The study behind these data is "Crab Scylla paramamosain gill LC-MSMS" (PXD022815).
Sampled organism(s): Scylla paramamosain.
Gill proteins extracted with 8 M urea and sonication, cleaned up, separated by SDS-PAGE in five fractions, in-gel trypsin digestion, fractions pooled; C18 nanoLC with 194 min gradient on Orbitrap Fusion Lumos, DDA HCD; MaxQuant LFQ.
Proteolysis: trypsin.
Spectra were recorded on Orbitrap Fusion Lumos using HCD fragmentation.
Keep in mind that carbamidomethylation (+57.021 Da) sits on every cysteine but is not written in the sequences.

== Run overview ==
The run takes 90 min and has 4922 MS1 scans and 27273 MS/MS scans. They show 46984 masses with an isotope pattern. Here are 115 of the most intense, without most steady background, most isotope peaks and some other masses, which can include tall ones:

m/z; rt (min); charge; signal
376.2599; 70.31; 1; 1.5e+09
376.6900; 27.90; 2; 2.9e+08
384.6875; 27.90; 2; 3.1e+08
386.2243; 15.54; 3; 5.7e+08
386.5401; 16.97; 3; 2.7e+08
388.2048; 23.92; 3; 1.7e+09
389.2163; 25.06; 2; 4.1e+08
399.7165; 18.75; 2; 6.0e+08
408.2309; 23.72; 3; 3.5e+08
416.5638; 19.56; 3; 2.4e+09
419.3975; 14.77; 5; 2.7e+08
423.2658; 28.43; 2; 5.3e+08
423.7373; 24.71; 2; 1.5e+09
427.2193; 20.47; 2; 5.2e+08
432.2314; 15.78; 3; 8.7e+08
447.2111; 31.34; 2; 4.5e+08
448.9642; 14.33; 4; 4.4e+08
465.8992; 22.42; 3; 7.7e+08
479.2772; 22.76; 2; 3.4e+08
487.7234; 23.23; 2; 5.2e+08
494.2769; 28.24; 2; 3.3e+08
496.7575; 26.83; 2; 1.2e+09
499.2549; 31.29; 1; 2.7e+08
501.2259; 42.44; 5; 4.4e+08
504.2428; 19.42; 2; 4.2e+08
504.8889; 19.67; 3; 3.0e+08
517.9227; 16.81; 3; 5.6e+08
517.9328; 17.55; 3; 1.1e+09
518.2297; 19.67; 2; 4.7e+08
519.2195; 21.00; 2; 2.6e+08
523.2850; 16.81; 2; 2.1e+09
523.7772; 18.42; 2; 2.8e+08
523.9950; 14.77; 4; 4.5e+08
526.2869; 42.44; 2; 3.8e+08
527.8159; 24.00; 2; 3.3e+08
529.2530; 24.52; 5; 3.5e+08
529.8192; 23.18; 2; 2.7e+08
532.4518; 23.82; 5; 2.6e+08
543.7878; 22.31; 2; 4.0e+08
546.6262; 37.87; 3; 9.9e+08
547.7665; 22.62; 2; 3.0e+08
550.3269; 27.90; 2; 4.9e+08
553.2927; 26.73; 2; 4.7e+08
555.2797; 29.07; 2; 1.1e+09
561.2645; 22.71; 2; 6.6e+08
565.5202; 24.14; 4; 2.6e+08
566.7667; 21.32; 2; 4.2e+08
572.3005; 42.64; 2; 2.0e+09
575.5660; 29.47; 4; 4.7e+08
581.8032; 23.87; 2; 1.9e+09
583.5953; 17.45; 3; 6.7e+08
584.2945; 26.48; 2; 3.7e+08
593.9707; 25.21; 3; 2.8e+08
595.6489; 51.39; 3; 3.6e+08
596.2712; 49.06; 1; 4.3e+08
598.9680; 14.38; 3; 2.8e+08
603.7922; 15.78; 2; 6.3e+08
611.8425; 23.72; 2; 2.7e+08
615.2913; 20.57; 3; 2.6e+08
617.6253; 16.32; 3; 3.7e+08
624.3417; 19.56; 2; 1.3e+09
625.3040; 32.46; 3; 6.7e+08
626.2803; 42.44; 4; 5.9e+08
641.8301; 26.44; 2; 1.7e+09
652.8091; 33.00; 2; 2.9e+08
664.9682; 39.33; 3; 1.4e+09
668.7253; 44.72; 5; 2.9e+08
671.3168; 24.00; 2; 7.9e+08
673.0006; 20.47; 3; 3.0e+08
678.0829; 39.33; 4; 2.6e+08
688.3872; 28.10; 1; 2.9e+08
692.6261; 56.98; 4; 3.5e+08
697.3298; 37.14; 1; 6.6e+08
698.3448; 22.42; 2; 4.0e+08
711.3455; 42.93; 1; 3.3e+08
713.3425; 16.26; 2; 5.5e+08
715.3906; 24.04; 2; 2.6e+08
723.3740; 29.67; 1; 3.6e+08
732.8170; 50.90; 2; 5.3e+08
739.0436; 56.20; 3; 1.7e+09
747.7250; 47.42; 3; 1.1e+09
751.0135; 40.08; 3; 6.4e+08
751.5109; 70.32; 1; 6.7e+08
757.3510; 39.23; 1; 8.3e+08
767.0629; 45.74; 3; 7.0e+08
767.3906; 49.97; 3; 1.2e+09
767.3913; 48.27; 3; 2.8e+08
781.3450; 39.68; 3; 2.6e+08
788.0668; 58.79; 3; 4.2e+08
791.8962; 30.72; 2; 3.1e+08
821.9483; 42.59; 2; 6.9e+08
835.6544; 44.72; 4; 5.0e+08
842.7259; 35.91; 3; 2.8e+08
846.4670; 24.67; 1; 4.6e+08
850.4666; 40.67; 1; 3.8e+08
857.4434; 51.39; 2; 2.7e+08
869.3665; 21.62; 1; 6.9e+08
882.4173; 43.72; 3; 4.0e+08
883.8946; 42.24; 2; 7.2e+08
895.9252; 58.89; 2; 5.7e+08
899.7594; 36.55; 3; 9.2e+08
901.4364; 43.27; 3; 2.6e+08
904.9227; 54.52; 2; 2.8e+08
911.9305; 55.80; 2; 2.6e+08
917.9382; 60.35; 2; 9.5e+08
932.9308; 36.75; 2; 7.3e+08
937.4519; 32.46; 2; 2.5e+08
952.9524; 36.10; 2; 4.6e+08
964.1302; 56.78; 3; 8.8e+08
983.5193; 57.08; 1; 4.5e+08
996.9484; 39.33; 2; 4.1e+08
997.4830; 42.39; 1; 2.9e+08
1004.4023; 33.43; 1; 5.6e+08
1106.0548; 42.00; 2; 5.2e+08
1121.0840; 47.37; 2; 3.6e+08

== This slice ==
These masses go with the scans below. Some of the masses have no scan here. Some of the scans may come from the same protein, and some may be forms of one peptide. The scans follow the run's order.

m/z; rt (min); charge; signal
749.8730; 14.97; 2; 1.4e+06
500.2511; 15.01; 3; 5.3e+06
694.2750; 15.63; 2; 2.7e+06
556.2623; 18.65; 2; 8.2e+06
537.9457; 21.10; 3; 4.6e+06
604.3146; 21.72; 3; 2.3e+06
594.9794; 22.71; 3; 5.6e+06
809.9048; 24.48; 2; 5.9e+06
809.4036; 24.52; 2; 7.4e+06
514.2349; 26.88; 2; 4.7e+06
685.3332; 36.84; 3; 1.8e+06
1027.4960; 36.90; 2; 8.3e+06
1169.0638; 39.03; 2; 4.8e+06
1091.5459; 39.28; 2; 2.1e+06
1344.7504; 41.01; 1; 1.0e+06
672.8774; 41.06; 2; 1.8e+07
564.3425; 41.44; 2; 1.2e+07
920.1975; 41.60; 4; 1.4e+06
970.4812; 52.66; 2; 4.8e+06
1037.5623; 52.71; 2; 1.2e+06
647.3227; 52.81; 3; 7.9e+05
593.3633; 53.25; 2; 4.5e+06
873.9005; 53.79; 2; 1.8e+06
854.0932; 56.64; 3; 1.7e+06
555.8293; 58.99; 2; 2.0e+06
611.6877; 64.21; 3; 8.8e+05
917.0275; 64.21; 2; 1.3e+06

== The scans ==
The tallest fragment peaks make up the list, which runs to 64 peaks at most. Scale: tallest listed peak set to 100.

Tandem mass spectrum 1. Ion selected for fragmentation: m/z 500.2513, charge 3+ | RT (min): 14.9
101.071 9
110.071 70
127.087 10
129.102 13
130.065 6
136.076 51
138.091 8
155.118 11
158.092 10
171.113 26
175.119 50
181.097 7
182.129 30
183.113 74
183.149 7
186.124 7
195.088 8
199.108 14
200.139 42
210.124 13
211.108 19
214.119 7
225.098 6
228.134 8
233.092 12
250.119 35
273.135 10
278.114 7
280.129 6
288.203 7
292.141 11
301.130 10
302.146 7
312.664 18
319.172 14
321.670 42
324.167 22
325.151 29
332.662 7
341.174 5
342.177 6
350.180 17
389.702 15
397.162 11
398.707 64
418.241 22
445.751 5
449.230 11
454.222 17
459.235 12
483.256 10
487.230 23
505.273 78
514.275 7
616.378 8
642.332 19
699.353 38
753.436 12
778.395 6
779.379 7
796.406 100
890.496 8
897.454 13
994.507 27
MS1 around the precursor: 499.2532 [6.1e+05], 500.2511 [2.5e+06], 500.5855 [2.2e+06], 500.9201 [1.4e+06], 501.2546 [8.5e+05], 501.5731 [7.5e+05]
Possible identities:
1. QVNYPTPGHSVSGR, 99%
Explained peaks:
796.406  y(8)
505.273  y(5)
110.071  immonium H
398.707  y(8)^2
136.076  immonium Y
175.119  y(1)
200.139  a(2)
321.670  y(6)^2
699.353  y(7)
250.119  internal NY-28
325.151  b(3)-17
994.507  y(10)
171.113  internal PT-28
487.230  b(4)-18
324.167  b(3)-18
418.241  y(4)
642.332  y(6)
211.108  b(2)-17
312.664  y(6)-18^2
350.180  y(7)^2
389.702  y(8)-18^2
199.108  internal PT
319.172  y(3)
210.124  b(2)-18
897.454  y(9)
292.141  internal PGH
449.230  y(9)^2
158.092  y(1)-17
101.071  a(1)
228.134  b(2)
195.088  internal GH
214.119  internal VN
779.379  y(8)-17
181.097  internal PT-18
186.124  internal VN-28
278.114  internal NY
302.146  y(3)-17
342.177  b(3)
225.098  internal HS
778.395  y(8)-18
341.174  y(7)-18^2

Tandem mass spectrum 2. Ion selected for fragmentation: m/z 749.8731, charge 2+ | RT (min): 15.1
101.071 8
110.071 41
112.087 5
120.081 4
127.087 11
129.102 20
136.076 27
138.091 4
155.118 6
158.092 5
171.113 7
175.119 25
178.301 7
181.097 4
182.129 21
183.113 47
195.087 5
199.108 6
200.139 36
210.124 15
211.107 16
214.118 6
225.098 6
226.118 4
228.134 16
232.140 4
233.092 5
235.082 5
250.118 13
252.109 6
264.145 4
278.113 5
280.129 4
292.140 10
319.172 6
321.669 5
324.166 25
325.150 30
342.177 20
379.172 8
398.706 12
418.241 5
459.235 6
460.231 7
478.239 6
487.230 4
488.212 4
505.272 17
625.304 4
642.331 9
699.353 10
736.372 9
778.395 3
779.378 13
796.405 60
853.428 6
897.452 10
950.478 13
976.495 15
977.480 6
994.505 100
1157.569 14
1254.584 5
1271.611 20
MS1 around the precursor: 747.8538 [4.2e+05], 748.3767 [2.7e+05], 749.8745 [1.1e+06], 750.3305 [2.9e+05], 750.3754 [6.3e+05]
Same neutral mass as scan 1, in a different charge state and at about the same time. Shared peaks include scan 1's y(4), y(5), y(6), y(7), y(8), y(8)^2, y(9) and y(10).
Possible identities:
1. QVNYPTPGHSVSGR, 99%
Explained peaks:
994.505  y(10)
796.405  y(8)
110.071  immonium H
200.139  a(2)
325.150  b(3)-17
136.076  immonium Y
324.166  b(3)-18
175.119  y(1)
342.177  b(3)
1271.611  y(12)
505.272  y(5)
211.107  b(2)-17
228.134  b(2)
210.124  b(2)-18
976.495  y(10)-18
1157.569  y(11)
779.378  y(8)-17
250.118  internal NY-28
398.706  y(8)^2
897.452  y(9)
699.353  y(7)
292.140  internal PGH
642.331  y(6)
101.071  a(1)
379.172  internal PGHS
171.113  internal PT-28
319.172  y(3)
977.480  y(10)-17
214.118  internal VN
225.098  internal HS
478.239  internal PGHSV
199.108  internal PT
418.241  y(4)
1254.584  y(12)-17
112.087  immonium R-17
195.087  internal GH
278.113  internal NY
158.092  y(1)-17
487.230  b(4)-18
232.140  y(2)
488.212  b(4)-17
181.097  internal PT-18
625.304  y(6)-17
778.395  y(8)-18

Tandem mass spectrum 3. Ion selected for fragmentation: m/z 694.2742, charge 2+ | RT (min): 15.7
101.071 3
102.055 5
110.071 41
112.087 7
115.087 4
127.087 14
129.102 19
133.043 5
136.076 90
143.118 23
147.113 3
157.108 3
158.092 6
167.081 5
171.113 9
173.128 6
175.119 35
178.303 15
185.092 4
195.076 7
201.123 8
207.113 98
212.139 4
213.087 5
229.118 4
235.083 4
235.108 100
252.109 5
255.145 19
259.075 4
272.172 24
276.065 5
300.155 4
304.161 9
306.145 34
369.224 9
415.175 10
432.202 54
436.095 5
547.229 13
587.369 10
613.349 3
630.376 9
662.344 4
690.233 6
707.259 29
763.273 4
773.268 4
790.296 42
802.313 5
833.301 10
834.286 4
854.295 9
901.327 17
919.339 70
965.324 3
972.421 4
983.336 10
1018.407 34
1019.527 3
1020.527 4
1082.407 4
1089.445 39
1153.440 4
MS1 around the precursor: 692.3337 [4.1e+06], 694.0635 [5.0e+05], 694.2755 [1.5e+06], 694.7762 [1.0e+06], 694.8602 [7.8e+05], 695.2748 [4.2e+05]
Possible identities:
1. AYAVEM[Oxidation]CDCPR, 99%
Explained peaks:
235.108  b(2)
207.113  a(2)
136.076  immonium Y
919.339  y(7)-64
432.202  y(3)
790.296  y(6)-64
1089.445  y(9)-64
175.119  y(1)
306.145  b(3)
1018.407  y(8)-64
707.259  y(5)
272.172  y(2)
143.118  internal AV-28
255.145  y(2)-17
547.229  y(4)
983.336  y(7)
415.175  y(3)-17
854.295  y(6)
171.113  internal AV
201.123  internal VE-28
112.087  immonium R-17
158.092  y(1)-17
690.233  y(5)-17
436.095  internal CDC
102.055  immonium E
133.043  immonium C(cam)
276.065  internal CD
229.118  internal VE
1082.407  y(8)
300.155  internal AVE
1153.440  y(9)
965.324  y(7)-18
157.108  y(1)-18

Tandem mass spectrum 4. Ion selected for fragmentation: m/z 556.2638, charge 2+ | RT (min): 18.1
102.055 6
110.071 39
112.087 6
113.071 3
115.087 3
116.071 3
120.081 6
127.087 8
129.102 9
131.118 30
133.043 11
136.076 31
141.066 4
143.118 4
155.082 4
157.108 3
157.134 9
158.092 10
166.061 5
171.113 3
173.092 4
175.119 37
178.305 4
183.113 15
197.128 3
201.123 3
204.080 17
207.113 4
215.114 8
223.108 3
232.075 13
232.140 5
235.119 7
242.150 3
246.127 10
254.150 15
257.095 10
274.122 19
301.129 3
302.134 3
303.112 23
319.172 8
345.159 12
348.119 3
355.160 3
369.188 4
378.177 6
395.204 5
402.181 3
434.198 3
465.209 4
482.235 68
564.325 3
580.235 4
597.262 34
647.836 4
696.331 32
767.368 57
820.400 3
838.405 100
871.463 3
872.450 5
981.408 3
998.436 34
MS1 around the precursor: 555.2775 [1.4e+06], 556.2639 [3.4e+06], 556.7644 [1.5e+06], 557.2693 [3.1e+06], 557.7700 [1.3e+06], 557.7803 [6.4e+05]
Possible identities:
1. ICAAVDSYGR, 99%
Explained peaks:
838.405  y(8)
482.235  y(4)
767.368  y(7)
175.119  y(1)
998.436  y(9)
597.262  y(5)
696.331  y(6)
136.076  immonium Y
303.112  internal CAA
274.122  b(2)
204.080  internal CA-28
232.075  internal CA
345.159  b(3)
133.043  immonium C(cam)
158.092  y(1)-17
246.127  a(2)
215.114  y(2)-17
112.087  immonium R-17
378.177  y(3)-17
395.204  y(3)
232.140  y(2)
580.235  y(5)-17
143.118  internal AV-28
465.209  y(4)-17
242.150  internal AAV
820.400  y(8)-18
171.113  internal AV
302.134  internal VDS
981.408  y(9)-17
157.108  y(1)-18
402.181  internal CAAV

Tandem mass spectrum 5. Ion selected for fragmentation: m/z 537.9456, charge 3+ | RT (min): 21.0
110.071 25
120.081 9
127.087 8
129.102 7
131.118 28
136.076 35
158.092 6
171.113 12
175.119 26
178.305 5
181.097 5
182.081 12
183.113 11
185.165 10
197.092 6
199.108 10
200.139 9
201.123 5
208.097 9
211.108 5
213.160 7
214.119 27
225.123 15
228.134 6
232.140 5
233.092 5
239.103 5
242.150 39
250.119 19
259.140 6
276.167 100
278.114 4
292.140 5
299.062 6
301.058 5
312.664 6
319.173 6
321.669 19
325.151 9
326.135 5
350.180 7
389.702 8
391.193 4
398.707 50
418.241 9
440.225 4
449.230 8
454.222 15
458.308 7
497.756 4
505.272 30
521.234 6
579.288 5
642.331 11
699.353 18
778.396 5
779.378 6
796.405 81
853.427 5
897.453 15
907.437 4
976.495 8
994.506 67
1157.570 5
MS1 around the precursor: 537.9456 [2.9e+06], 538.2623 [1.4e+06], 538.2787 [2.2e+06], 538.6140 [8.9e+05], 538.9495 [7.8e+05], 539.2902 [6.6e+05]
Compared with scan 1, the neutral mass is about 113.08 Da heavier. Shared peaks include that scan's y(6)^2, y(7), y(7)^2, y(8), y(8)^2, y(9), y(9)^2 and y(10).
Possible identities:
1. LQVNYPTPGHSVSGR, 99%
Explained peaks:
796.405  y(8)
994.506  y(10)
398.707  y(8)^2
242.150  b(2)
136.076  immonium Y
505.272  y(5)
214.119  internal VN
175.119  y(1)
110.071  immonium H
250.119  internal NY-28
321.669  y(6)^2
699.353  y(7)
897.453  y(9)
225.123  b(2)-17
171.113  internal PT-28
642.331  y(6)
199.108  internal PT
418.241  y(4)
200.139  internal QV-28
449.230  y(9)^2
976.495  y(10)-18
389.702  y(8)-18^2
350.180  y(7)^2
319.173  y(3)
312.664  y(6)-18^2
228.134  internal QV
158.092  y(1)-17
779.378  y(8)-17
1157.570  y(11)
292.140  internal PGH
232.140  y(2)
778.396  y(8)-18
181.097  internal PT-18
579.288  y(11)^2
497.756  y(10)^2
278.114  internal NY
440.225  y(9)-18^2

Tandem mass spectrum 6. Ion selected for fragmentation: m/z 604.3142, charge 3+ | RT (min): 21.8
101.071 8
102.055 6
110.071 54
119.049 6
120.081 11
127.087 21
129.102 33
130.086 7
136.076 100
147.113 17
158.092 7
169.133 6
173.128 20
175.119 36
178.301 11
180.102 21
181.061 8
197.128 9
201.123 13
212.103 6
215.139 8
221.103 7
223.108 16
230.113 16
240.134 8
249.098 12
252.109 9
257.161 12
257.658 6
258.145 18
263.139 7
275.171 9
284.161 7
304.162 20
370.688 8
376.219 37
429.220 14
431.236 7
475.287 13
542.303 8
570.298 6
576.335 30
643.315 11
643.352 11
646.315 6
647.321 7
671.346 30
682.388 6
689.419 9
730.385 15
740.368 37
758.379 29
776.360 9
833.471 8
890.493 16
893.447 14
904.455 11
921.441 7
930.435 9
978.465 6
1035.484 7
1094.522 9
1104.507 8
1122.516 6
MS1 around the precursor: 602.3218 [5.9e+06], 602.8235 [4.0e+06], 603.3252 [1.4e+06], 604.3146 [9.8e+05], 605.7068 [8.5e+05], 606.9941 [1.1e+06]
Possible identities:
1. TGNRLESYGGSLTVTQK, 99%
Explained peaks:
136.076  immonium Y
376.219  y(3)
740.368  b(7)-18
129.102  y(1)-18
576.335  y(5)
671.346  b(6)
758.379  b(7)
180.102  y(3)-17^2
173.128  internal SL-28
258.145  y(2)-17
147.113  y(1)
230.113  internal TQ
890.493  y(9)
730.385  a(7)
429.220  b(4)
893.447  a(8)
475.287  y(4)
201.123  internal SL
257.161  y(2)-18
643.352  a(6)
275.171  y(2)
1094.522  a(11)
197.128  internal LT-18
689.419  y(6)
833.471  y(8)
215.139  internal LT
370.688  b(7)-18^2
1104.507  b(11)-18
101.071  immonium Q
542.303  b(5)
130.086  y(1)-17
263.139  b(5)-17^2
921.441  b(8)
1035.484  b(10)
978.465  b(9)
1122.516  b(11)
212.103  internal TQ-18
102.055  immonium E

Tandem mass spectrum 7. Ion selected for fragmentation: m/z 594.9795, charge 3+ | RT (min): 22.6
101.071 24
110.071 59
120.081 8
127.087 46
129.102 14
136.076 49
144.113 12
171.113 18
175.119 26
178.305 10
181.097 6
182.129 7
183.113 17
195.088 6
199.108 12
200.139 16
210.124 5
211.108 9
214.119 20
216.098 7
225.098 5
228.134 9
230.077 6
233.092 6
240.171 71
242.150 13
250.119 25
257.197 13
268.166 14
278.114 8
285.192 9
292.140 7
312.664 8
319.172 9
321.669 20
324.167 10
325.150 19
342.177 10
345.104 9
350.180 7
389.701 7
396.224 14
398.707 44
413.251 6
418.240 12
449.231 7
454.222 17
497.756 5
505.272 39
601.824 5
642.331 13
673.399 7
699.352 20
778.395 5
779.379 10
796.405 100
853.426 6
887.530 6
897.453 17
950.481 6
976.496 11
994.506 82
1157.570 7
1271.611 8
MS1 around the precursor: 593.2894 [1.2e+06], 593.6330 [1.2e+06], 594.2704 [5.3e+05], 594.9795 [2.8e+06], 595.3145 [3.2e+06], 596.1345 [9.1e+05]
Compared with scan 5, this peptide measures about 171.10 Da heavier. Shared peaks include that scan's y(7)^2, y(8), y(8)^2, y(9), y(9)^2, y(10), y(10)^2 and y(11). Moved by the same mass: that scan's b(2) to 413.251 (b(3) here).
Possible identities:
1. K[Carbamyl]LQVNYPTPGHSVSGR, 70%
2. [Carbamyl]-KLQVNYPTPGHSVSGR, 20%
The fragments leave the site open.
Explained peaks, taking the likeliest candidate:
796.405  y(8)
994.506  y(10)
110.071  immonium H
136.076  immonium Y
398.707  y(8)^2
505.272  y(5)
175.119  y(1)
250.119  internal NY-28
101.071  immonium Q
699.352  y(7)
321.669  y(6)^2
214.119  internal VN
171.113  internal PT-28
897.453  y(9)
200.139  internal QV-28
396.224  b(3)-17
268.166  b(2)-17
257.197  a(2)
242.150  internal LQ
642.331  y(6)
199.108  internal PT
418.240  y(4)
144.113  a(1)
976.496  y(10)-18
342.177  internal QVN
779.379  y(8)-17
324.167  internal HSV
228.134  internal QV
319.172  y(3)
285.192  b(2)
278.114  internal NY
1271.611  y(12)
312.664  y(6)-18^2
389.701  y(8)-18^2
1157.570  y(11)
292.140  internal PGH
350.180  y(7)^2
449.231  y(9)^2
181.097  internal PT-18
413.251  b(3)
195.088  internal GH
225.098  internal HS
497.756  y(10)^2
778.395  y(8)-18

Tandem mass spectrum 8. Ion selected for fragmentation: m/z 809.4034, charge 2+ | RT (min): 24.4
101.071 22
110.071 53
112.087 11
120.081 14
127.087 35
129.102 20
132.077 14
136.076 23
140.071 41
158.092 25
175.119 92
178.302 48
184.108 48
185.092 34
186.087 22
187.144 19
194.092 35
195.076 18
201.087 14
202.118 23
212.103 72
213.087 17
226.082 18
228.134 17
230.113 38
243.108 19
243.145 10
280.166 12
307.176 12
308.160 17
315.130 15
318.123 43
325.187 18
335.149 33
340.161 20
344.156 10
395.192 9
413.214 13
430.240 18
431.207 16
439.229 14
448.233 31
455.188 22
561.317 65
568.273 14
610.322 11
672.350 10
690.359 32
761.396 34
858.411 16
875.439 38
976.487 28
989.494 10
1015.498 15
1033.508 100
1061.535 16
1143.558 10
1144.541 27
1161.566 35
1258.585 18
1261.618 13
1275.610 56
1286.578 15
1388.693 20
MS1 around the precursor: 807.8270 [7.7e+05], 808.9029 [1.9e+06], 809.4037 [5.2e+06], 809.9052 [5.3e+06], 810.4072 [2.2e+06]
Possible identities:
1. QTINQGTNAELLCR, 99%
Explained peaks:
1033.508  y(9)
175.119  y(1)
212.103  b(2)-18
561.317  y(4)
1275.610  y(11)
318.123  y(2)-17
230.113  b(2)
875.439  y(7)
1161.566  y(10)
761.396  y(6)
335.149  y(2)
690.359  y(5)
448.233  y(3)
976.487  y(8)
1144.541  y(10)-17
158.092  y(1)-17
202.118  a(2)
186.087  internal QG
101.071  a(1)
1388.693  y(12)
243.108  internal NQ
1258.585  y(11)-17
325.187  b(3)-18
228.134  internal IN
213.087  b(2)-17
858.411  y(7)-17
431.207  y(3)-17
1015.498  y(9)-18
315.130  internal NAE
201.087  internal AE
568.273  b(5)-17
439.229  b(4)-18
413.214  internal INQG
112.087  immonium R-17
344.156  internal GTNA
672.350  y(5)-18
1143.558  y(10)-18

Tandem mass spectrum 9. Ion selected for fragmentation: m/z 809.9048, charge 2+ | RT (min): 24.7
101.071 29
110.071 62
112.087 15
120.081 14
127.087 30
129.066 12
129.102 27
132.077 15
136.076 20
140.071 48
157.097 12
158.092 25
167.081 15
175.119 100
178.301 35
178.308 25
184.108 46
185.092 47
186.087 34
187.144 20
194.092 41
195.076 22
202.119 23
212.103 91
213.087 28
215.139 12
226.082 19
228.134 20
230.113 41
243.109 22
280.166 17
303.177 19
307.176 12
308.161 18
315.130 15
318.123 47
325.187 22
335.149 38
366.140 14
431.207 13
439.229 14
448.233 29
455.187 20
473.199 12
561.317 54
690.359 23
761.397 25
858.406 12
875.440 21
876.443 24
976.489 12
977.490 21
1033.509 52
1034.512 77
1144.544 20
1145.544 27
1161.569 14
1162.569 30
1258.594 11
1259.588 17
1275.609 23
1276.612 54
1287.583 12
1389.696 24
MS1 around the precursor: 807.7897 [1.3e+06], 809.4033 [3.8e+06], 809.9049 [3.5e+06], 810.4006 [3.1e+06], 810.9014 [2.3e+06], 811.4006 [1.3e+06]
Possible identities:
1. QTINQGTNAELLCR isolated at M+1, 99%
Explained peaks:
175.119  y(1)
212.103  b(2)-18
1034.512  y(9) isotope
1276.612  y(11) isotope
561.317  y(4)
1033.509  y(9)
318.123  y(2)-17
230.113  b(2)
335.149  y(2)
186.087  internal QG
1162.569  y(10) isotope
101.071  a(1)
448.233  y(3)
213.087  b(2)-17
1145.544  y(10)-17 isotope
158.092  y(1)-17
761.397  y(6)
876.443  y(7) isotope
690.359  y(5)
1275.609  y(11)
202.119  a(2)
243.109  internal NQ
325.187  b(3)-18
875.440  y(7)
977.490  y(8) isotope
187.144  internal TI-28
228.134  internal IN
1144.544  y(10)-17
1259.588  y(11)-17 isotope
315.130  internal NAE
112.087  immonium R-17
1161.569  y(10)
439.229  b(4)-18
431.207  y(3)-17
215.139  internal TI
976.489  y(8)
858.406  y(7)-17
1258.594  y(11)-17

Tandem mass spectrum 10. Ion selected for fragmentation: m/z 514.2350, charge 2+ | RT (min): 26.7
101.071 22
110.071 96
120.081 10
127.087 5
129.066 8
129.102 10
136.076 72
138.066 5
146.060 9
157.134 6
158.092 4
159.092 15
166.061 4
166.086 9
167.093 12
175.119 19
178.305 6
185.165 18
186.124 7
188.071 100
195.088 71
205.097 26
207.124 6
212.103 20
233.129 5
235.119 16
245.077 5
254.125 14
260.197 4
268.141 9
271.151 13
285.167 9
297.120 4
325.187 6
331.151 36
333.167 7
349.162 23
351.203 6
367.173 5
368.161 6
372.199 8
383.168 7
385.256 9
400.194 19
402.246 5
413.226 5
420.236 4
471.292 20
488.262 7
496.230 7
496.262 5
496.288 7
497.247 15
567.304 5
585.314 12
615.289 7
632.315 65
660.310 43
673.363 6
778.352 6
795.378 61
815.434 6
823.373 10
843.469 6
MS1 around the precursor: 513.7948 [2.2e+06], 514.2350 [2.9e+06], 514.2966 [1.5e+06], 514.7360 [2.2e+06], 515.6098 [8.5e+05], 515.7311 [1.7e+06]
Possible identities:
1. NREPYYW, 98%
Explained peaks:
136.076  immonium Y
632.315  a(5)
795.378  a(6)
660.310  b(5)
205.097  y(1)
400.194  b(3)
159.092  immonium W
497.247  b(4)
254.125  b(2)-17
271.151  b(2)
823.373  b(6)
372.199  a(3)
383.168  b(3)-17
368.161  y(2)

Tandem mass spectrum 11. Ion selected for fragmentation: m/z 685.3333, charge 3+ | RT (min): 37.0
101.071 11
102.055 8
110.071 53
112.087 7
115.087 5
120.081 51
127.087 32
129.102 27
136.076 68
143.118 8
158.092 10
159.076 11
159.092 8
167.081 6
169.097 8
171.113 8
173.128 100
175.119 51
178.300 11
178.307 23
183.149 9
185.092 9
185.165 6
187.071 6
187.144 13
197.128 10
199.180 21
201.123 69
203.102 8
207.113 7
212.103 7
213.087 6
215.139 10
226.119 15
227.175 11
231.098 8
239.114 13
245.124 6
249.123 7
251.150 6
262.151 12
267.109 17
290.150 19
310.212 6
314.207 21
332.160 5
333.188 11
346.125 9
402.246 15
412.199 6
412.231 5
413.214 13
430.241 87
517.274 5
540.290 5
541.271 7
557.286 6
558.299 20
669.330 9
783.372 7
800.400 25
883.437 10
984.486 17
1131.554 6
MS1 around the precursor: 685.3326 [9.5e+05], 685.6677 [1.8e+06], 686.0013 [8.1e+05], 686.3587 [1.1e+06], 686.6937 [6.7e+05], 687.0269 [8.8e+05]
Possible identities:
1. TVLLTEDSFTM[Oxidation]NQQPASR, 90%
Explained peaks:
173.128  a(2)
430.241  y(4)
201.123  b(2)
175.119  y(1)
120.081  immonium F
800.400  y(7)
314.207  b(3)
199.180  internal LL-28
558.299  y(5)
984.486  y(9)-64
226.119  internal QP
413.214  y(4)-17
187.144  internal LT-28
262.151  y(2)
333.188  y(3)
227.175  internal LL
159.076  internal AS
101.071  immonium Q
197.128  internal LT-18
215.139  internal LT
883.437  y(8)-64
158.092  y(1)-17
346.125  internal TED
669.330  y(6)-17
203.102  internal TE-28
169.097  internal PA
231.098  internal TE
102.055  immonium E
541.271  y(5)-17
207.113  y(4)-17^2
783.372  y(7)-17
112.087  immonium R-17
249.123  internal FT
213.087  internal TE-18
1131.554  y(10)-64
245.124  y(2)-17
412.231  y(4)-18
540.290  y(5)-18

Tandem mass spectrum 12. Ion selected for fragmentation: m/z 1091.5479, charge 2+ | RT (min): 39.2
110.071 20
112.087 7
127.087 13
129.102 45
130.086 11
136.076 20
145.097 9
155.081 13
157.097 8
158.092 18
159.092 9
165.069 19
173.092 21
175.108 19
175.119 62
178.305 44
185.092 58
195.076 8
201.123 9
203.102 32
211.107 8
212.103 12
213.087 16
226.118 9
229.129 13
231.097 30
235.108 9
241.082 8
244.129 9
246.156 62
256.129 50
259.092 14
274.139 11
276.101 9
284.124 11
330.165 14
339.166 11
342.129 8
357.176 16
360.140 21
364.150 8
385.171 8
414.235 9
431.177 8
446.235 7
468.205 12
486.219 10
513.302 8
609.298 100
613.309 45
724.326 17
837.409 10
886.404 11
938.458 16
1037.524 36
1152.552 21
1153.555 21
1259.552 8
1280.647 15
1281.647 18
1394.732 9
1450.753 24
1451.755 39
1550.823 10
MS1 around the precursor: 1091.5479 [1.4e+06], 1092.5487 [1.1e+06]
Possible identities:
1. TTATEEVGLKDVTLDYAEAR, 99%
Explained peaks:
609.298  y(5)
246.156  y(2)
175.119  y(1)
185.092  b(2)-18
256.129  b(3)-18
129.102  internal VG-28
1451.755  y(13) isotope
1037.524  y(9)
203.102  b(2)
231.097  internal TE
1450.753  y(13)
173.092  internal TA
1153.555  y(10) isotope
1152.552  y(10)
360.140  internal TEE
136.076  immonium Y
175.108  a(2)
158.092  y(1)-17
1281.647  y(11) isotope
724.326  y(6)
938.458  y(8)
213.087  internal TE-18
357.176  b(4)-18
1280.647  y(11)
259.092  internal EE
330.165  internal TLD
155.081  internal TA-18
229.129  y(2)-17
274.139  b(3)
486.219  b(5)-18
837.409  y(7)
235.108  internal YA
414.235  internal GLKD
201.123  internal VT
145.097  internal TA-28
244.129  internal KD
241.082  internal EE-18
364.150  internal YAE
157.097  internal VG
342.129  internal TEE-18
431.177  internal ATEE
112.087  immonium R-17
446.235  y(4)

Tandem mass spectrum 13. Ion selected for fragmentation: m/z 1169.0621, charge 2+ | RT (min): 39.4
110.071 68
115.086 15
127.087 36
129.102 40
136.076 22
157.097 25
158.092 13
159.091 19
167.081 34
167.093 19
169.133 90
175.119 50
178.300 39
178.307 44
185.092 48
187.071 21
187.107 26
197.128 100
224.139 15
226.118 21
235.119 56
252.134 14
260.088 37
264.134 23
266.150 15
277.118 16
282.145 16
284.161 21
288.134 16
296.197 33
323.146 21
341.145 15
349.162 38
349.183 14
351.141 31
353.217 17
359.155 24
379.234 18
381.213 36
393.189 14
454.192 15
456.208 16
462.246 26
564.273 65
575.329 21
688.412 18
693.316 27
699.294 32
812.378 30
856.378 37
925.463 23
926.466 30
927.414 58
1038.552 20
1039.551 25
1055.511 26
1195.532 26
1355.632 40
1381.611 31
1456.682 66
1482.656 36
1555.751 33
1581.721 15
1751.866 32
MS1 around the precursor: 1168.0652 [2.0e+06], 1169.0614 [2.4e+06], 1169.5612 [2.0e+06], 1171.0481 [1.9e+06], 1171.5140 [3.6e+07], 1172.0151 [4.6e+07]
Possible identities: unidentified

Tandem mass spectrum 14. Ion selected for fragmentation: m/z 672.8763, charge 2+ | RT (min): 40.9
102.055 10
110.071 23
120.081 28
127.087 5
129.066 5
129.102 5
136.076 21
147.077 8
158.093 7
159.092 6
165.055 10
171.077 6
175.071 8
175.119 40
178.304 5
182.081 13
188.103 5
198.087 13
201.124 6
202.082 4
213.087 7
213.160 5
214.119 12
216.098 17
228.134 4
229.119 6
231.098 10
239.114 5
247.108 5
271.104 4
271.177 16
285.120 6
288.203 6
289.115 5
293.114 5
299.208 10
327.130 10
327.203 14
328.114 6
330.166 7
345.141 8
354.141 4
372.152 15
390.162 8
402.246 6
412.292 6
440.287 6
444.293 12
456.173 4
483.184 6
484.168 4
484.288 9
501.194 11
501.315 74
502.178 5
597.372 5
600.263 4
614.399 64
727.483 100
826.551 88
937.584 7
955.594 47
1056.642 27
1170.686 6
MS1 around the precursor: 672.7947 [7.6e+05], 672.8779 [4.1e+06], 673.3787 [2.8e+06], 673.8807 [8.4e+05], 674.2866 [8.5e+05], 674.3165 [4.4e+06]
Possible identities:
1. SSNTEVLIGGVLR, 99%
Explained peaks:
727.483  y(7)
826.551  y(8)
501.315  y(5)
614.399  y(6)
955.594  y(9)
175.119  y(1)
1056.642  y(10)
216.098  internal NT
271.177  y(2)-17
372.152  b(4)-18
327.203  internal IGGV
198.087  internal NT-18
214.119  internal GGV
444.293  y(4)
501.194  b(5)-18
327.130  internal NTE-18
102.055  immonium E
231.098  internal TE
484.288  y(5)-17
175.071  b(2)
147.077  a(2)
390.162  b(4)
345.141  internal NTE
330.166  internal TEV
158.093  y(1)-17
213.087  internal TE-18
937.584  y(9)-18
288.203  y(2)
229.119  internal EV
1170.686  y(11)
201.124  internal EV-28
213.160  internal VL
289.115  b(3)
188.103  internal NT-28
597.372  y(6)-17
502.178  b(5)-17
228.134  internal IGG
202.082  internal SN
271.104  b(3)-18
600.263  b(6)-18

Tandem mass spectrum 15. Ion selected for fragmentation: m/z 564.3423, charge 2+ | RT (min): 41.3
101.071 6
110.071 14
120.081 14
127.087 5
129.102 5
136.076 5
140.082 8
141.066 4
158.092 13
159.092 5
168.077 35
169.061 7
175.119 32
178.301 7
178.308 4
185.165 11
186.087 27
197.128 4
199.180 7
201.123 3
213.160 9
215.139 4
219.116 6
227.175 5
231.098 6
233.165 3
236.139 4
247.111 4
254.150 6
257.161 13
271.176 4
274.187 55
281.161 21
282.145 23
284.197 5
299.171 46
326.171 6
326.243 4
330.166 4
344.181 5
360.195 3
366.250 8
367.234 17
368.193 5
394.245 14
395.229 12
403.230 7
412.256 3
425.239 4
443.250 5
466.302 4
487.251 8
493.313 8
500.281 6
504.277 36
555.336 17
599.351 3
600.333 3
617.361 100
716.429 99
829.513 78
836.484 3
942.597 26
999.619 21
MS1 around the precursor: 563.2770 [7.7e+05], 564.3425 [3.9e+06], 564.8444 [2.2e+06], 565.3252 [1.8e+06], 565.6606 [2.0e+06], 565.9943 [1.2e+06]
Possible identities:
1. QGLLVITEVR, 99%
Explained peaks:
617.361  y(5)
716.429  y(6)
829.513  y(7)
274.187  y(2)
299.171  b(3)
504.277  y(4)
168.077  b(2)-18
175.119  y(1)
186.087  b(2)
942.597  y(8)
282.145  b(3)-17
281.161  b(3)-18
999.619  y(9)
555.336  prec-18^2
394.245  b(4)-18
158.092  a(2)
257.161  y(2)-17
395.229  b(4)-17
185.165  internal LV-28
213.160  internal LV
487.251  y(4)-17
493.313  b(5)-18
199.180  internal LL-28
403.230  y(3)
169.061  b(2)-17
101.071  a(1)
231.098  internal TE
326.171  internal ITE-18
443.250  internal VITE
284.197  internal GLL
227.175  internal LL
344.181  internal ITE
271.176  a(3)
215.139  internal IT
330.166  internal TEV
197.128  internal IT-18
326.243  internal LLV
600.333  y(5)-17
599.351  y(5)-18
412.256  b(4)
836.484  b(8)-18

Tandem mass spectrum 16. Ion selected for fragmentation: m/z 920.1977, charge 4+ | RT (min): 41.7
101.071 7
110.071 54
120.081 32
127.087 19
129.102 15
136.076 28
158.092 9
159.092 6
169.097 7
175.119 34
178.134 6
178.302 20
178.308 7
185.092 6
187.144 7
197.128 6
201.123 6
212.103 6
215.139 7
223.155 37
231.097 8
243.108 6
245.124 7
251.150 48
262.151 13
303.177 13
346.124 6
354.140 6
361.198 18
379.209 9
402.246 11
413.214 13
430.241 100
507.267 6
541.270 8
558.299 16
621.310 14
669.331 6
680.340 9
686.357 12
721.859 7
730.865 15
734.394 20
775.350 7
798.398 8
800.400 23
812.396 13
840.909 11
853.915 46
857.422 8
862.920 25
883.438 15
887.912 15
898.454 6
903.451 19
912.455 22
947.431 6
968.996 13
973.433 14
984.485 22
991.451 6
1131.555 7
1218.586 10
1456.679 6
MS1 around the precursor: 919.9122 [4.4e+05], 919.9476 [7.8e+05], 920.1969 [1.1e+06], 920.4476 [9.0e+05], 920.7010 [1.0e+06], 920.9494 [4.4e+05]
Possible identities:
1. HLQQNIPDREQTYTVLLTEDSFTM[Oxidation]NQQPASR isolated at M+1, 99%
Explained peaks:
430.241  y(4)
110.071  immonium H
251.150  b(2)
853.915  b(14)-18^2
223.155  a(2)
175.119  y(1)
120.081  immonium F
136.076  immonium Y
862.920  b(14)^2
800.400  y(7)
912.455  b(15)^2
984.485  y(9)-64
734.394  b(6)
903.451  b(15)-18^2
361.198  b(3)-18
558.299  y(5)
883.438  y(8)-64
730.865  b(12)^2
621.310  b(5)
968.996  b(16)^2
413.214  y(4)-17
812.396  b(13)^2
262.151  y(2)
686.357  y(6)
1218.586  y(11)-64
158.092  y(1)-17
379.209  b(3)
680.340  b(11)^2
541.270  y(5)-17
231.097  internal TE
215.139  internal LT
245.124  y(2)-17
187.144  internal LT-28
1131.555  y(10)-64
169.097  internal PA
101.071  immonium Q
721.859  b(12)-18^2
201.123  internal TV
507.267  b(4)
947.431  y(8)
243.108  internal QN
346.124  internal TED
197.128  internal LT-18
669.331  y(6)-17

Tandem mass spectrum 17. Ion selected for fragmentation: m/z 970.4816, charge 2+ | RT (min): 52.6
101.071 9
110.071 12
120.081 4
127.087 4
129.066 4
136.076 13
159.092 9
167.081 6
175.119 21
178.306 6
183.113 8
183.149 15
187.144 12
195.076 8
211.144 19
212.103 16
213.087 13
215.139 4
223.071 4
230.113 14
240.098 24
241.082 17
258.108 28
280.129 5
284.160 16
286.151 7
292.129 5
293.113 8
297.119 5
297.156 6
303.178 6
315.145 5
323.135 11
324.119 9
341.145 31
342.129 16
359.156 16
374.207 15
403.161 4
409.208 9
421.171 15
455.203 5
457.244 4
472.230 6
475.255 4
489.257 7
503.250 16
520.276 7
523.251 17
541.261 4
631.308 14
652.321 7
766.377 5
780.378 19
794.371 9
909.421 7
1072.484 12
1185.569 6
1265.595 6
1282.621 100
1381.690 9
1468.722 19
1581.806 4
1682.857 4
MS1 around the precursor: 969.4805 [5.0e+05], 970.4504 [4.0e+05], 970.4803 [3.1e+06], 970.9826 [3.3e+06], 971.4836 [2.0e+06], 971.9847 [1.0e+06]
Possible identities:
1. QETISVPLYEQYWQR, 99%
Explained peaks:
1282.621  y(9)
341.145  b(3)-18
258.108  b(2)
240.098  b(2)-18
175.119  y(1)
1468.722  y(11)
211.144  internal PL
780.378  y(5)
241.082  b(2)-17
503.250  internal PLYE
342.129  b(3)-17
284.160  internal SVP
359.156  b(3)
183.149  internal PL-28
421.171  internal YEQ
374.207  internal PLY
631.308  internal PLYEQ
230.113  a(2)
136.076  immonium Y
1072.484  y(7)
187.144  internal TI-28
159.092  immonium W
1381.690  y(10)
794.371  internal PLYEQY
101.071  a(1)
293.113  internal YE
489.257  y(3)
286.151  y(2)-17
909.421  y(6)
652.321  y(4)
1185.569  y(8)
303.178  y(2)
1265.595  y(9)-17
472.230  y(3)-17
315.145  internal WQ
292.129  internal QY
541.261  b(5)-18
215.139  internal TI
1682.857  y(13)
403.161  internal YEQ-18
1581.806  y(12)

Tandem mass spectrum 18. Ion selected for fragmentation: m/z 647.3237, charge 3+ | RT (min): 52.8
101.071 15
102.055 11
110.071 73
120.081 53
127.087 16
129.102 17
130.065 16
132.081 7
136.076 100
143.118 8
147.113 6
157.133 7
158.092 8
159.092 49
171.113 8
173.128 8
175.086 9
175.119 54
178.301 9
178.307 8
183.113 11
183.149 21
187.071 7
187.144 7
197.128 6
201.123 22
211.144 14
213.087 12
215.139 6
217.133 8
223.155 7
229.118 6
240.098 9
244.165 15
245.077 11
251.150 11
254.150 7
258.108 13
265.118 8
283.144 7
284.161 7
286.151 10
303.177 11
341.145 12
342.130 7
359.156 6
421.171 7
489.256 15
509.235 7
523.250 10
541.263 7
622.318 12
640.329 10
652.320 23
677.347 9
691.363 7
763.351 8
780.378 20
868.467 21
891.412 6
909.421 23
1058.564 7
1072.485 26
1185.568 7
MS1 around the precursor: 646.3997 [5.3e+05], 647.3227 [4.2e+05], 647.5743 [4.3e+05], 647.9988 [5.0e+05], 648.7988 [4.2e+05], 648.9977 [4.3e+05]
Same neutral mass as scan 17, at another charge and at about the same time. Recurring here: scan 17's y(1), y(2), y(3), y(4), y(5), y(6), y(7) and y(8).
Possible identities:
1. QETISVPLYEQYWQR, 99%
Explained peaks:
136.076  immonium Y
175.119  y(1)
159.092  immonium W
1072.485  y(7)
652.320  y(4)
909.421  y(6)
201.123  internal IS
183.149  internal PL-28
780.378  y(5)
489.256  y(3)
101.071  a(1)
211.144  internal PL
258.108  b(2)
341.145  b(3)-18
183.113  internal IS-18
102.055  immonium E
303.177  y(2)
640.329  b(6)-18
286.151  y(2)-17
240.098  b(2)-18
158.092  y(1)-17
763.351  y(5)-17
173.128  internal IS-28
541.263  b(5)-18
284.161  internal SVP
421.171  internal YEQ
342.130  b(3)-17
187.144  internal TI-28
1185.568  y(8)
359.156  b(3)
891.412  y(6)-18
197.128  internal VP
215.139  internal TI

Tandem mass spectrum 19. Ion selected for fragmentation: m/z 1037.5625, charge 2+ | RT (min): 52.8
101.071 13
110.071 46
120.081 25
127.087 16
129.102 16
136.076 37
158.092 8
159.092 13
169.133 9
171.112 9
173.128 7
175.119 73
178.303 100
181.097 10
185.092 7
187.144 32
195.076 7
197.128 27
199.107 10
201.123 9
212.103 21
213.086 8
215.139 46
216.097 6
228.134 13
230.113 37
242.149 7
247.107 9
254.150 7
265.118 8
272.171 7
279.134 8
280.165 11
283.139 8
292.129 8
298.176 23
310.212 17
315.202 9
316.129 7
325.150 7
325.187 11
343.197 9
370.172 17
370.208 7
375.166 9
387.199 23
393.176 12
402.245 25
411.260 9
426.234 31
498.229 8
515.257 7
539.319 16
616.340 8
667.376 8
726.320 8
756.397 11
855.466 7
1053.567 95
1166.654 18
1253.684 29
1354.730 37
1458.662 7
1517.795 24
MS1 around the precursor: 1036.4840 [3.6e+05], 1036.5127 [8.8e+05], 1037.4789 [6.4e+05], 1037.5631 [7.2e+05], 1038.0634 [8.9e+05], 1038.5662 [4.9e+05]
Possible identities:
1. ITITQYTSLPTVQIQPDR, 99%
Explained peaks:
1053.567  y(9)
175.119  y(1)
215.139  b(2)
230.113  internal TQ
1354.730  y(12)
136.076  immonium Y
187.144  a(2)
426.234  internal PTVQ
1253.684  y(11)
197.128  b(2)-18
1517.795  y(13)
387.199  y(3)
298.176  internal SLP
212.103  internal TQ-18
1166.654  y(10)
370.172  y(3)-17
310.212  b(3)-18
539.319  b(5)-18
228.134  internal VQ
101.071  immonium Q
393.176  internal TQY
280.165  internal SLP-18
756.397  y(6)
325.187  internal ITQ-18
199.107  internal PT
181.097  internal PT-18
343.197  internal ITQ
171.112  internal PT-28
201.123  internal SL
247.107  internal YT-18
375.166  internal TQY-18
411.260  b(4)-18
158.092  y(1)-17
498.229  y(4)-17
213.086  internal PD
265.118  internal YT
667.376  internal PTVQIQ
292.129  internal QY
515.257  y(4)
242.149  internal QI
855.466  y(7)
173.128  internal SL-28
185.092  internal PD-28
370.208  internal QIQ

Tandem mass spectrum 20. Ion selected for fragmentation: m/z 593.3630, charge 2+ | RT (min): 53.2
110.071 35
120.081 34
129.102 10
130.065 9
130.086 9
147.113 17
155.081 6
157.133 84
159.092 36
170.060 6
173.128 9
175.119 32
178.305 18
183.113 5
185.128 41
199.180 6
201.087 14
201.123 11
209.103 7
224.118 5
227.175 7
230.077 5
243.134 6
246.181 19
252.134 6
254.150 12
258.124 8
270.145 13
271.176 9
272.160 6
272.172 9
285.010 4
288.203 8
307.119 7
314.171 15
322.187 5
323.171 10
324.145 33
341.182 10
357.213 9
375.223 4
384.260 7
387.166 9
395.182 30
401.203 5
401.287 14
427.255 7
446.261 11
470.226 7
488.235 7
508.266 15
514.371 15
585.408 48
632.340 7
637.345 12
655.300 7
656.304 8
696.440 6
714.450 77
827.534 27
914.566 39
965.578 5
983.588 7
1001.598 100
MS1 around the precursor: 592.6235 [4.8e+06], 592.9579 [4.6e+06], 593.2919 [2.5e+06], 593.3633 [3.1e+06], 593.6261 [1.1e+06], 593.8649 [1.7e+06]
Possible identities:
1. ALSSIEAILIR, 99%
Explained peaks:
1001.598  y(9)
157.133  a(2)
714.450  y(6)
585.408  y(5)
185.128  b(2)
914.566  y(8)
175.119  y(1)
827.534  y(7)
314.171  internal IEA
514.371  y(4)
201.087  internal EA
401.287  y(3)
254.150  b(3)-18
201.123  internal LS
341.182  b(4)-18
173.128  internal LS-28
271.176  y(2)-17
288.203  y(2)
384.260  y(3)-17
227.175  internal IL
427.255  internal IEAI
983.588  y(9)-18
272.160  b(3)
696.440  y(6)-18
243.134  internal IE
199.180  internal IL-28
401.203  internal SIEA
183.113  internal LS-18
Looks chimeric with: WHAIM[Oxidation]IDNFWAEVK, 3+, precursor 592.62. Ions: y(1) 147.113, y(2) 246.181, b(2) 324.145, y(3) 375.223, b(3) 395.182, y(4) 446.261, b(4) 508.266, y(5) 632.340, b(5) 655.300

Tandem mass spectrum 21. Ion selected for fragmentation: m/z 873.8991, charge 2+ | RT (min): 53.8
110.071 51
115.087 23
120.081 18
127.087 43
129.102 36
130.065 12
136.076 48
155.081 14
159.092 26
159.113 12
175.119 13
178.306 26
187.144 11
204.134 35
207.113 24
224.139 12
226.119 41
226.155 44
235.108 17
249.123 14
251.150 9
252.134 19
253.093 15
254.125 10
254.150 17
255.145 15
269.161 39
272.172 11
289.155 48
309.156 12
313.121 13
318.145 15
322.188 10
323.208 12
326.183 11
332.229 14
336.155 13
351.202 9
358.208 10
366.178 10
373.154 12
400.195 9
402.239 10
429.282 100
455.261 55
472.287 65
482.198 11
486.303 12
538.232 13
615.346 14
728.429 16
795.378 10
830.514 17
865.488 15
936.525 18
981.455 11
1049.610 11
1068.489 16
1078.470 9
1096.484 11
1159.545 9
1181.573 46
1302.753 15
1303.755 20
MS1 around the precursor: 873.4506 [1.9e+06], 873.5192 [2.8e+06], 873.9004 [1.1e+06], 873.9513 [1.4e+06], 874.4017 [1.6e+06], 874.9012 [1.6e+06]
Possible identities:
1. NREPYYWSLPQM[Oxidation]F, 50%
Explained peaks:
136.076  immonium Y
159.092  immonium W
120.081  immonium F
1068.489  a(8)
249.123  y(2)-64
538.232  y(4)
313.121  y(2)
1096.484  b(8)
254.125  b(2)-17
1078.470  b(8)-18
400.195  b(3)

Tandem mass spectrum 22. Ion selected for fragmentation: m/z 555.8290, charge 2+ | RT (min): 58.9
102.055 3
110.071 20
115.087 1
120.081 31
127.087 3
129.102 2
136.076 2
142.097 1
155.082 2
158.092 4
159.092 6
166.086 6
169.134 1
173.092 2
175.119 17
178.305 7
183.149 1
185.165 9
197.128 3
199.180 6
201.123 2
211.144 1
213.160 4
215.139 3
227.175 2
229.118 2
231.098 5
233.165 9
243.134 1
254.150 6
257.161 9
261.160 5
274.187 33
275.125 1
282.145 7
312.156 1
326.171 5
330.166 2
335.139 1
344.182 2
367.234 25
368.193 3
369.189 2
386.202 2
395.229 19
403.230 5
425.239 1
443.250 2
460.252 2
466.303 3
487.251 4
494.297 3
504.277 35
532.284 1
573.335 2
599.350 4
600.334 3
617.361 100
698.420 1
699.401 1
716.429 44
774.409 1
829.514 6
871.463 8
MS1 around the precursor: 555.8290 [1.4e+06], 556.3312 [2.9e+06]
Against scan 15, the neutral mass is about 17.03 Da lighter. The peaks in common include scan 15's y(1), y(2), y(3), y(4), y(5), y(6) and y(7). Moved by the same mass: scan 15's b(3) to 282.145, b(4) to 395.229.
Possible identities:
1. [Gln->pyro-Glu]-QGLLVITEVR, 99%
Explained peaks:
617.361  y(5)
716.429  y(6)
504.277  y(4)
274.187  y(2)
367.234  a(4)
395.229  b(4)
175.119  y(1)
257.161  y(2)-17
185.165  internal LV-28
282.145  b(3)
254.150  a(3)
829.514  y(7)
199.180  internal LL-28
403.230  y(3)
231.098  internal TE
326.171  internal ITE-18
158.092  y(1)-17
213.160  internal LV
487.251  y(4)-17
599.350  y(5)-18
102.055  immonium E
466.303  a(5)
197.128  internal IT-18
494.297  b(5)
600.334  y(5)-17
215.139  internal IT
443.250  internal VITE
344.182  internal ITE
330.166  internal TEV
201.123  internal EV-28
227.175  internal LL
229.118  internal EV
386.202  y(3)-17
698.420  y(6)-18
312.156  internal TEV-18
699.401  y(6)-17

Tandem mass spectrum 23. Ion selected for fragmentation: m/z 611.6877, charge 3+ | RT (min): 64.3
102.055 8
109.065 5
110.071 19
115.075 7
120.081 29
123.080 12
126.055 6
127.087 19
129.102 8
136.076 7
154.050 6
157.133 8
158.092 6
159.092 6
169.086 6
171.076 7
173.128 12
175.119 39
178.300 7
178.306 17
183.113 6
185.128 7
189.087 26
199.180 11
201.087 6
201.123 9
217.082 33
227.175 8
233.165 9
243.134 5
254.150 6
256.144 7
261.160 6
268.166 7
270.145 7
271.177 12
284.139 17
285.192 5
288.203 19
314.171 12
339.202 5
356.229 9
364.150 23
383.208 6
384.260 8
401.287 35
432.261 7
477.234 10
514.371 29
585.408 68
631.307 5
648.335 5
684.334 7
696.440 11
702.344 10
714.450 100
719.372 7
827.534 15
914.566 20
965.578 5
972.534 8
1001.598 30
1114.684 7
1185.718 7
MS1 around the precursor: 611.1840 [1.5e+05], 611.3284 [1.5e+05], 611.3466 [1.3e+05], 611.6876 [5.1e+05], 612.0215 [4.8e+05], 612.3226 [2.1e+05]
Relative to scan 20, this peptide measures about 647.33 Da heavier. Shared peaks include that scan's y(2), y(3), y(4), y(5), y(6), y(7), y(8) and y(9).
Possible identities:
1. SEFLK[Carbamyl]ALSSIEAILIR, 90%
Explained peaks:
714.450  y(6)
585.408  y(5)
175.119  y(1)
401.287  y(3)
217.082  b(2)
1001.598  y(9)
120.081  immonium F
514.371  y(4)
189.087  a(2)
364.150  b(3)
914.566  y(8)
288.203  y(2)
827.534  y(7)
314.171  internal IEA
173.128  internal LS-28
271.177  y(2)-17
696.440  y(6)-18
199.180  internal IL-28
477.234  b(4)
702.344  b(6)-17
233.165  internal FL-28
201.123  internal LS
356.229  internal LK[Carbamyl]A
227.175  internal IL
102.055  immonium E
157.133  internal AL-28
384.260  y(3)-17
185.128  internal AL
1114.684  y(10)
432.261  internal FLK[Carbamyl]
1185.718  y(11)
719.372  b(6)
201.087  internal EA
261.160  internal FL
158.092  y(1)-17
183.113  internal LS-18
243.134  internal IE
631.307  b(5)-17
648.335  b(5)
285.192  internal LK[Carbamyl]

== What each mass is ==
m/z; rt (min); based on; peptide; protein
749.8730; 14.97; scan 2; QVNYPTPGHSVSGR; Basement membrane-specific heparan sulfate proteoglycan core protein (A0AAW0UMJ9)
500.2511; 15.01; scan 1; QVNYPTPGHSVSGR; Basement membrane-specific heparan sulfate proteoglycan core protein (A0AAW0UMJ9)
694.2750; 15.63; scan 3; AYAVEM[Oxidation]CDCPR; Basement membrane-specific heparan sulfate proteoglycan core protein (A0AAW0UMJ9)
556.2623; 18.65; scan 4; ICAAVDSYGR; Basement membrane-specific heparan sulfate proteoglycan core protein (A0AAW0UMJ9)
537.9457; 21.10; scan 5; LQVNYPTPGHSVSGR; Basement membrane-specific heparan sulfate proteoglycan core protein (A0AAW0UMJ9)
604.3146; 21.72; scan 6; TGNRLESYGGSLTVTQK; Basement membrane-specific heparan sulfate proteoglycan core protein (A0AAW0UMJ9)
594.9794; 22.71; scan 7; K[Carbamyl]LQVNYPTPGHSVSGR (site uncertain); Basement membrane-specific heparan sulfate proteoglycan core protein (A0AAW0UMJ9)
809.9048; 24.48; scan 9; QTINQGTNAELLCR isolated at M+1; Basement membrane-specific heparan sulfate proteoglycan core protein (A0AAW0UMJ9)
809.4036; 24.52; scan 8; QTINQGTNAELLCR; Basement membrane-specific heparan sulfate proteoglycan core protein (A0AAW0UMJ9)
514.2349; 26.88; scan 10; NREPYYW; Basement membrane-specific heparan sulfate proteoglycan core protein (A0AAW0UMJ9)
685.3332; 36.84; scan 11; TVLLTEDSFTM[Oxidation]NQQPASR; Basement membrane-specific heparan sulfate proteoglycan core protein (A0AAW0UMJ9)
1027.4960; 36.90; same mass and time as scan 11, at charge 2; TVLLTEDSFTM[Oxidation]NQQPASR; Basement membrane-specific heparan sulfate proteoglycan core protein (A0AAW0UMJ9)
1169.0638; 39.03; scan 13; not assigned; -
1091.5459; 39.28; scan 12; TTATEEVGLKDVTLDYAEAR; Basement membrane-specific heparan sulfate proteoglycan core protein (A0AAW0UMJ9)
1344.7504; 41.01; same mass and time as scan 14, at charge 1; SSNTEVLIGGVLR; Basement membrane-specific heparan sulfate proteoglycan core protein (A0AAW0UMJ9)
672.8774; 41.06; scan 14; SSNTEVLIGGVLR; Basement membrane-specific heparan sulfate proteoglycan core protein (A0AAW0UMJ9)
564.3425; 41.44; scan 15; QGLLVITEVR; Basement membrane-specific heparan sulfate proteoglycan core protein (A0AAW0UMJ9)
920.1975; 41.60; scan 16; HLQQNIPDREQTYTVLLTEDSFTM[Oxidation]NQQPASR isolated at M+1; Basement membrane-specific heparan sulfate proteoglycan core protein (A0AAW0UMJ9)
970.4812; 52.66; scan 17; QETISVPLYEQYWQR; Basement membrane-specific heparan sulfate proteoglycan core protein (A0AAW0UMJ9)
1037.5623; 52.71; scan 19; ITITQYTSLPTVQIQPDR; Basement membrane-specific heparan sulfate proteoglycan core protein (A0AAW0UMJ9)
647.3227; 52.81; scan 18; QETISVPLYEQYWQR; Basement membrane-specific heparan sulfate proteoglycan core protein (A0AAW0UMJ9)
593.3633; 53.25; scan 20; ALSSIEAILIR; Basement membrane-specific heparan sulfate proteoglycan core protein (A0AAW0UMJ9)
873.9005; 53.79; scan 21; NREPYYWSLPQM[Oxidation]F (only a guess); Basement membrane-specific heparan sulfate proteoglycan core protein (A0AAW0UMJ9), if the peptide is right
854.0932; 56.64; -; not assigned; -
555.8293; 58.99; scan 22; [Gln->pyro-Glu]-QGLLVITEVR; Basement membrane-specific heparan sulfate proteoglycan core protein (A0AAW0UMJ9)
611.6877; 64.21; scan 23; SEFLK[Carbamyl]ALSSIEAILIR; Basement membrane-specific heparan sulfate proteoglycan core protein (A0AAW0UMJ9)
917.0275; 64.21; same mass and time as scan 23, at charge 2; SEFLK[Carbamyl]ALSSIEAILIR; Basement membrane-specific heparan sulfate proteoglycan core protein (A0AAW0UMJ9)

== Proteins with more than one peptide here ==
- Scans 1, 2, 3, 4, 5, 6, 7, 8, 9, 10, 11, 12, 14, 15, 16, 17, 18, 19, 20, 22 and 23: 17 peptides of Basement membrane-specific heparan sulfate proteoglycan core protein (O3P69_003490, A0AAW0UMJ9). These scans cover residues 529-543, 571-590, 597-607, 797-803, 810-826, 858-904, 1070-1079, 1087-1096, 1290-1321, 1432-1444 and 1516-1531 of its 2735 residues. Scan 21 may belong here too.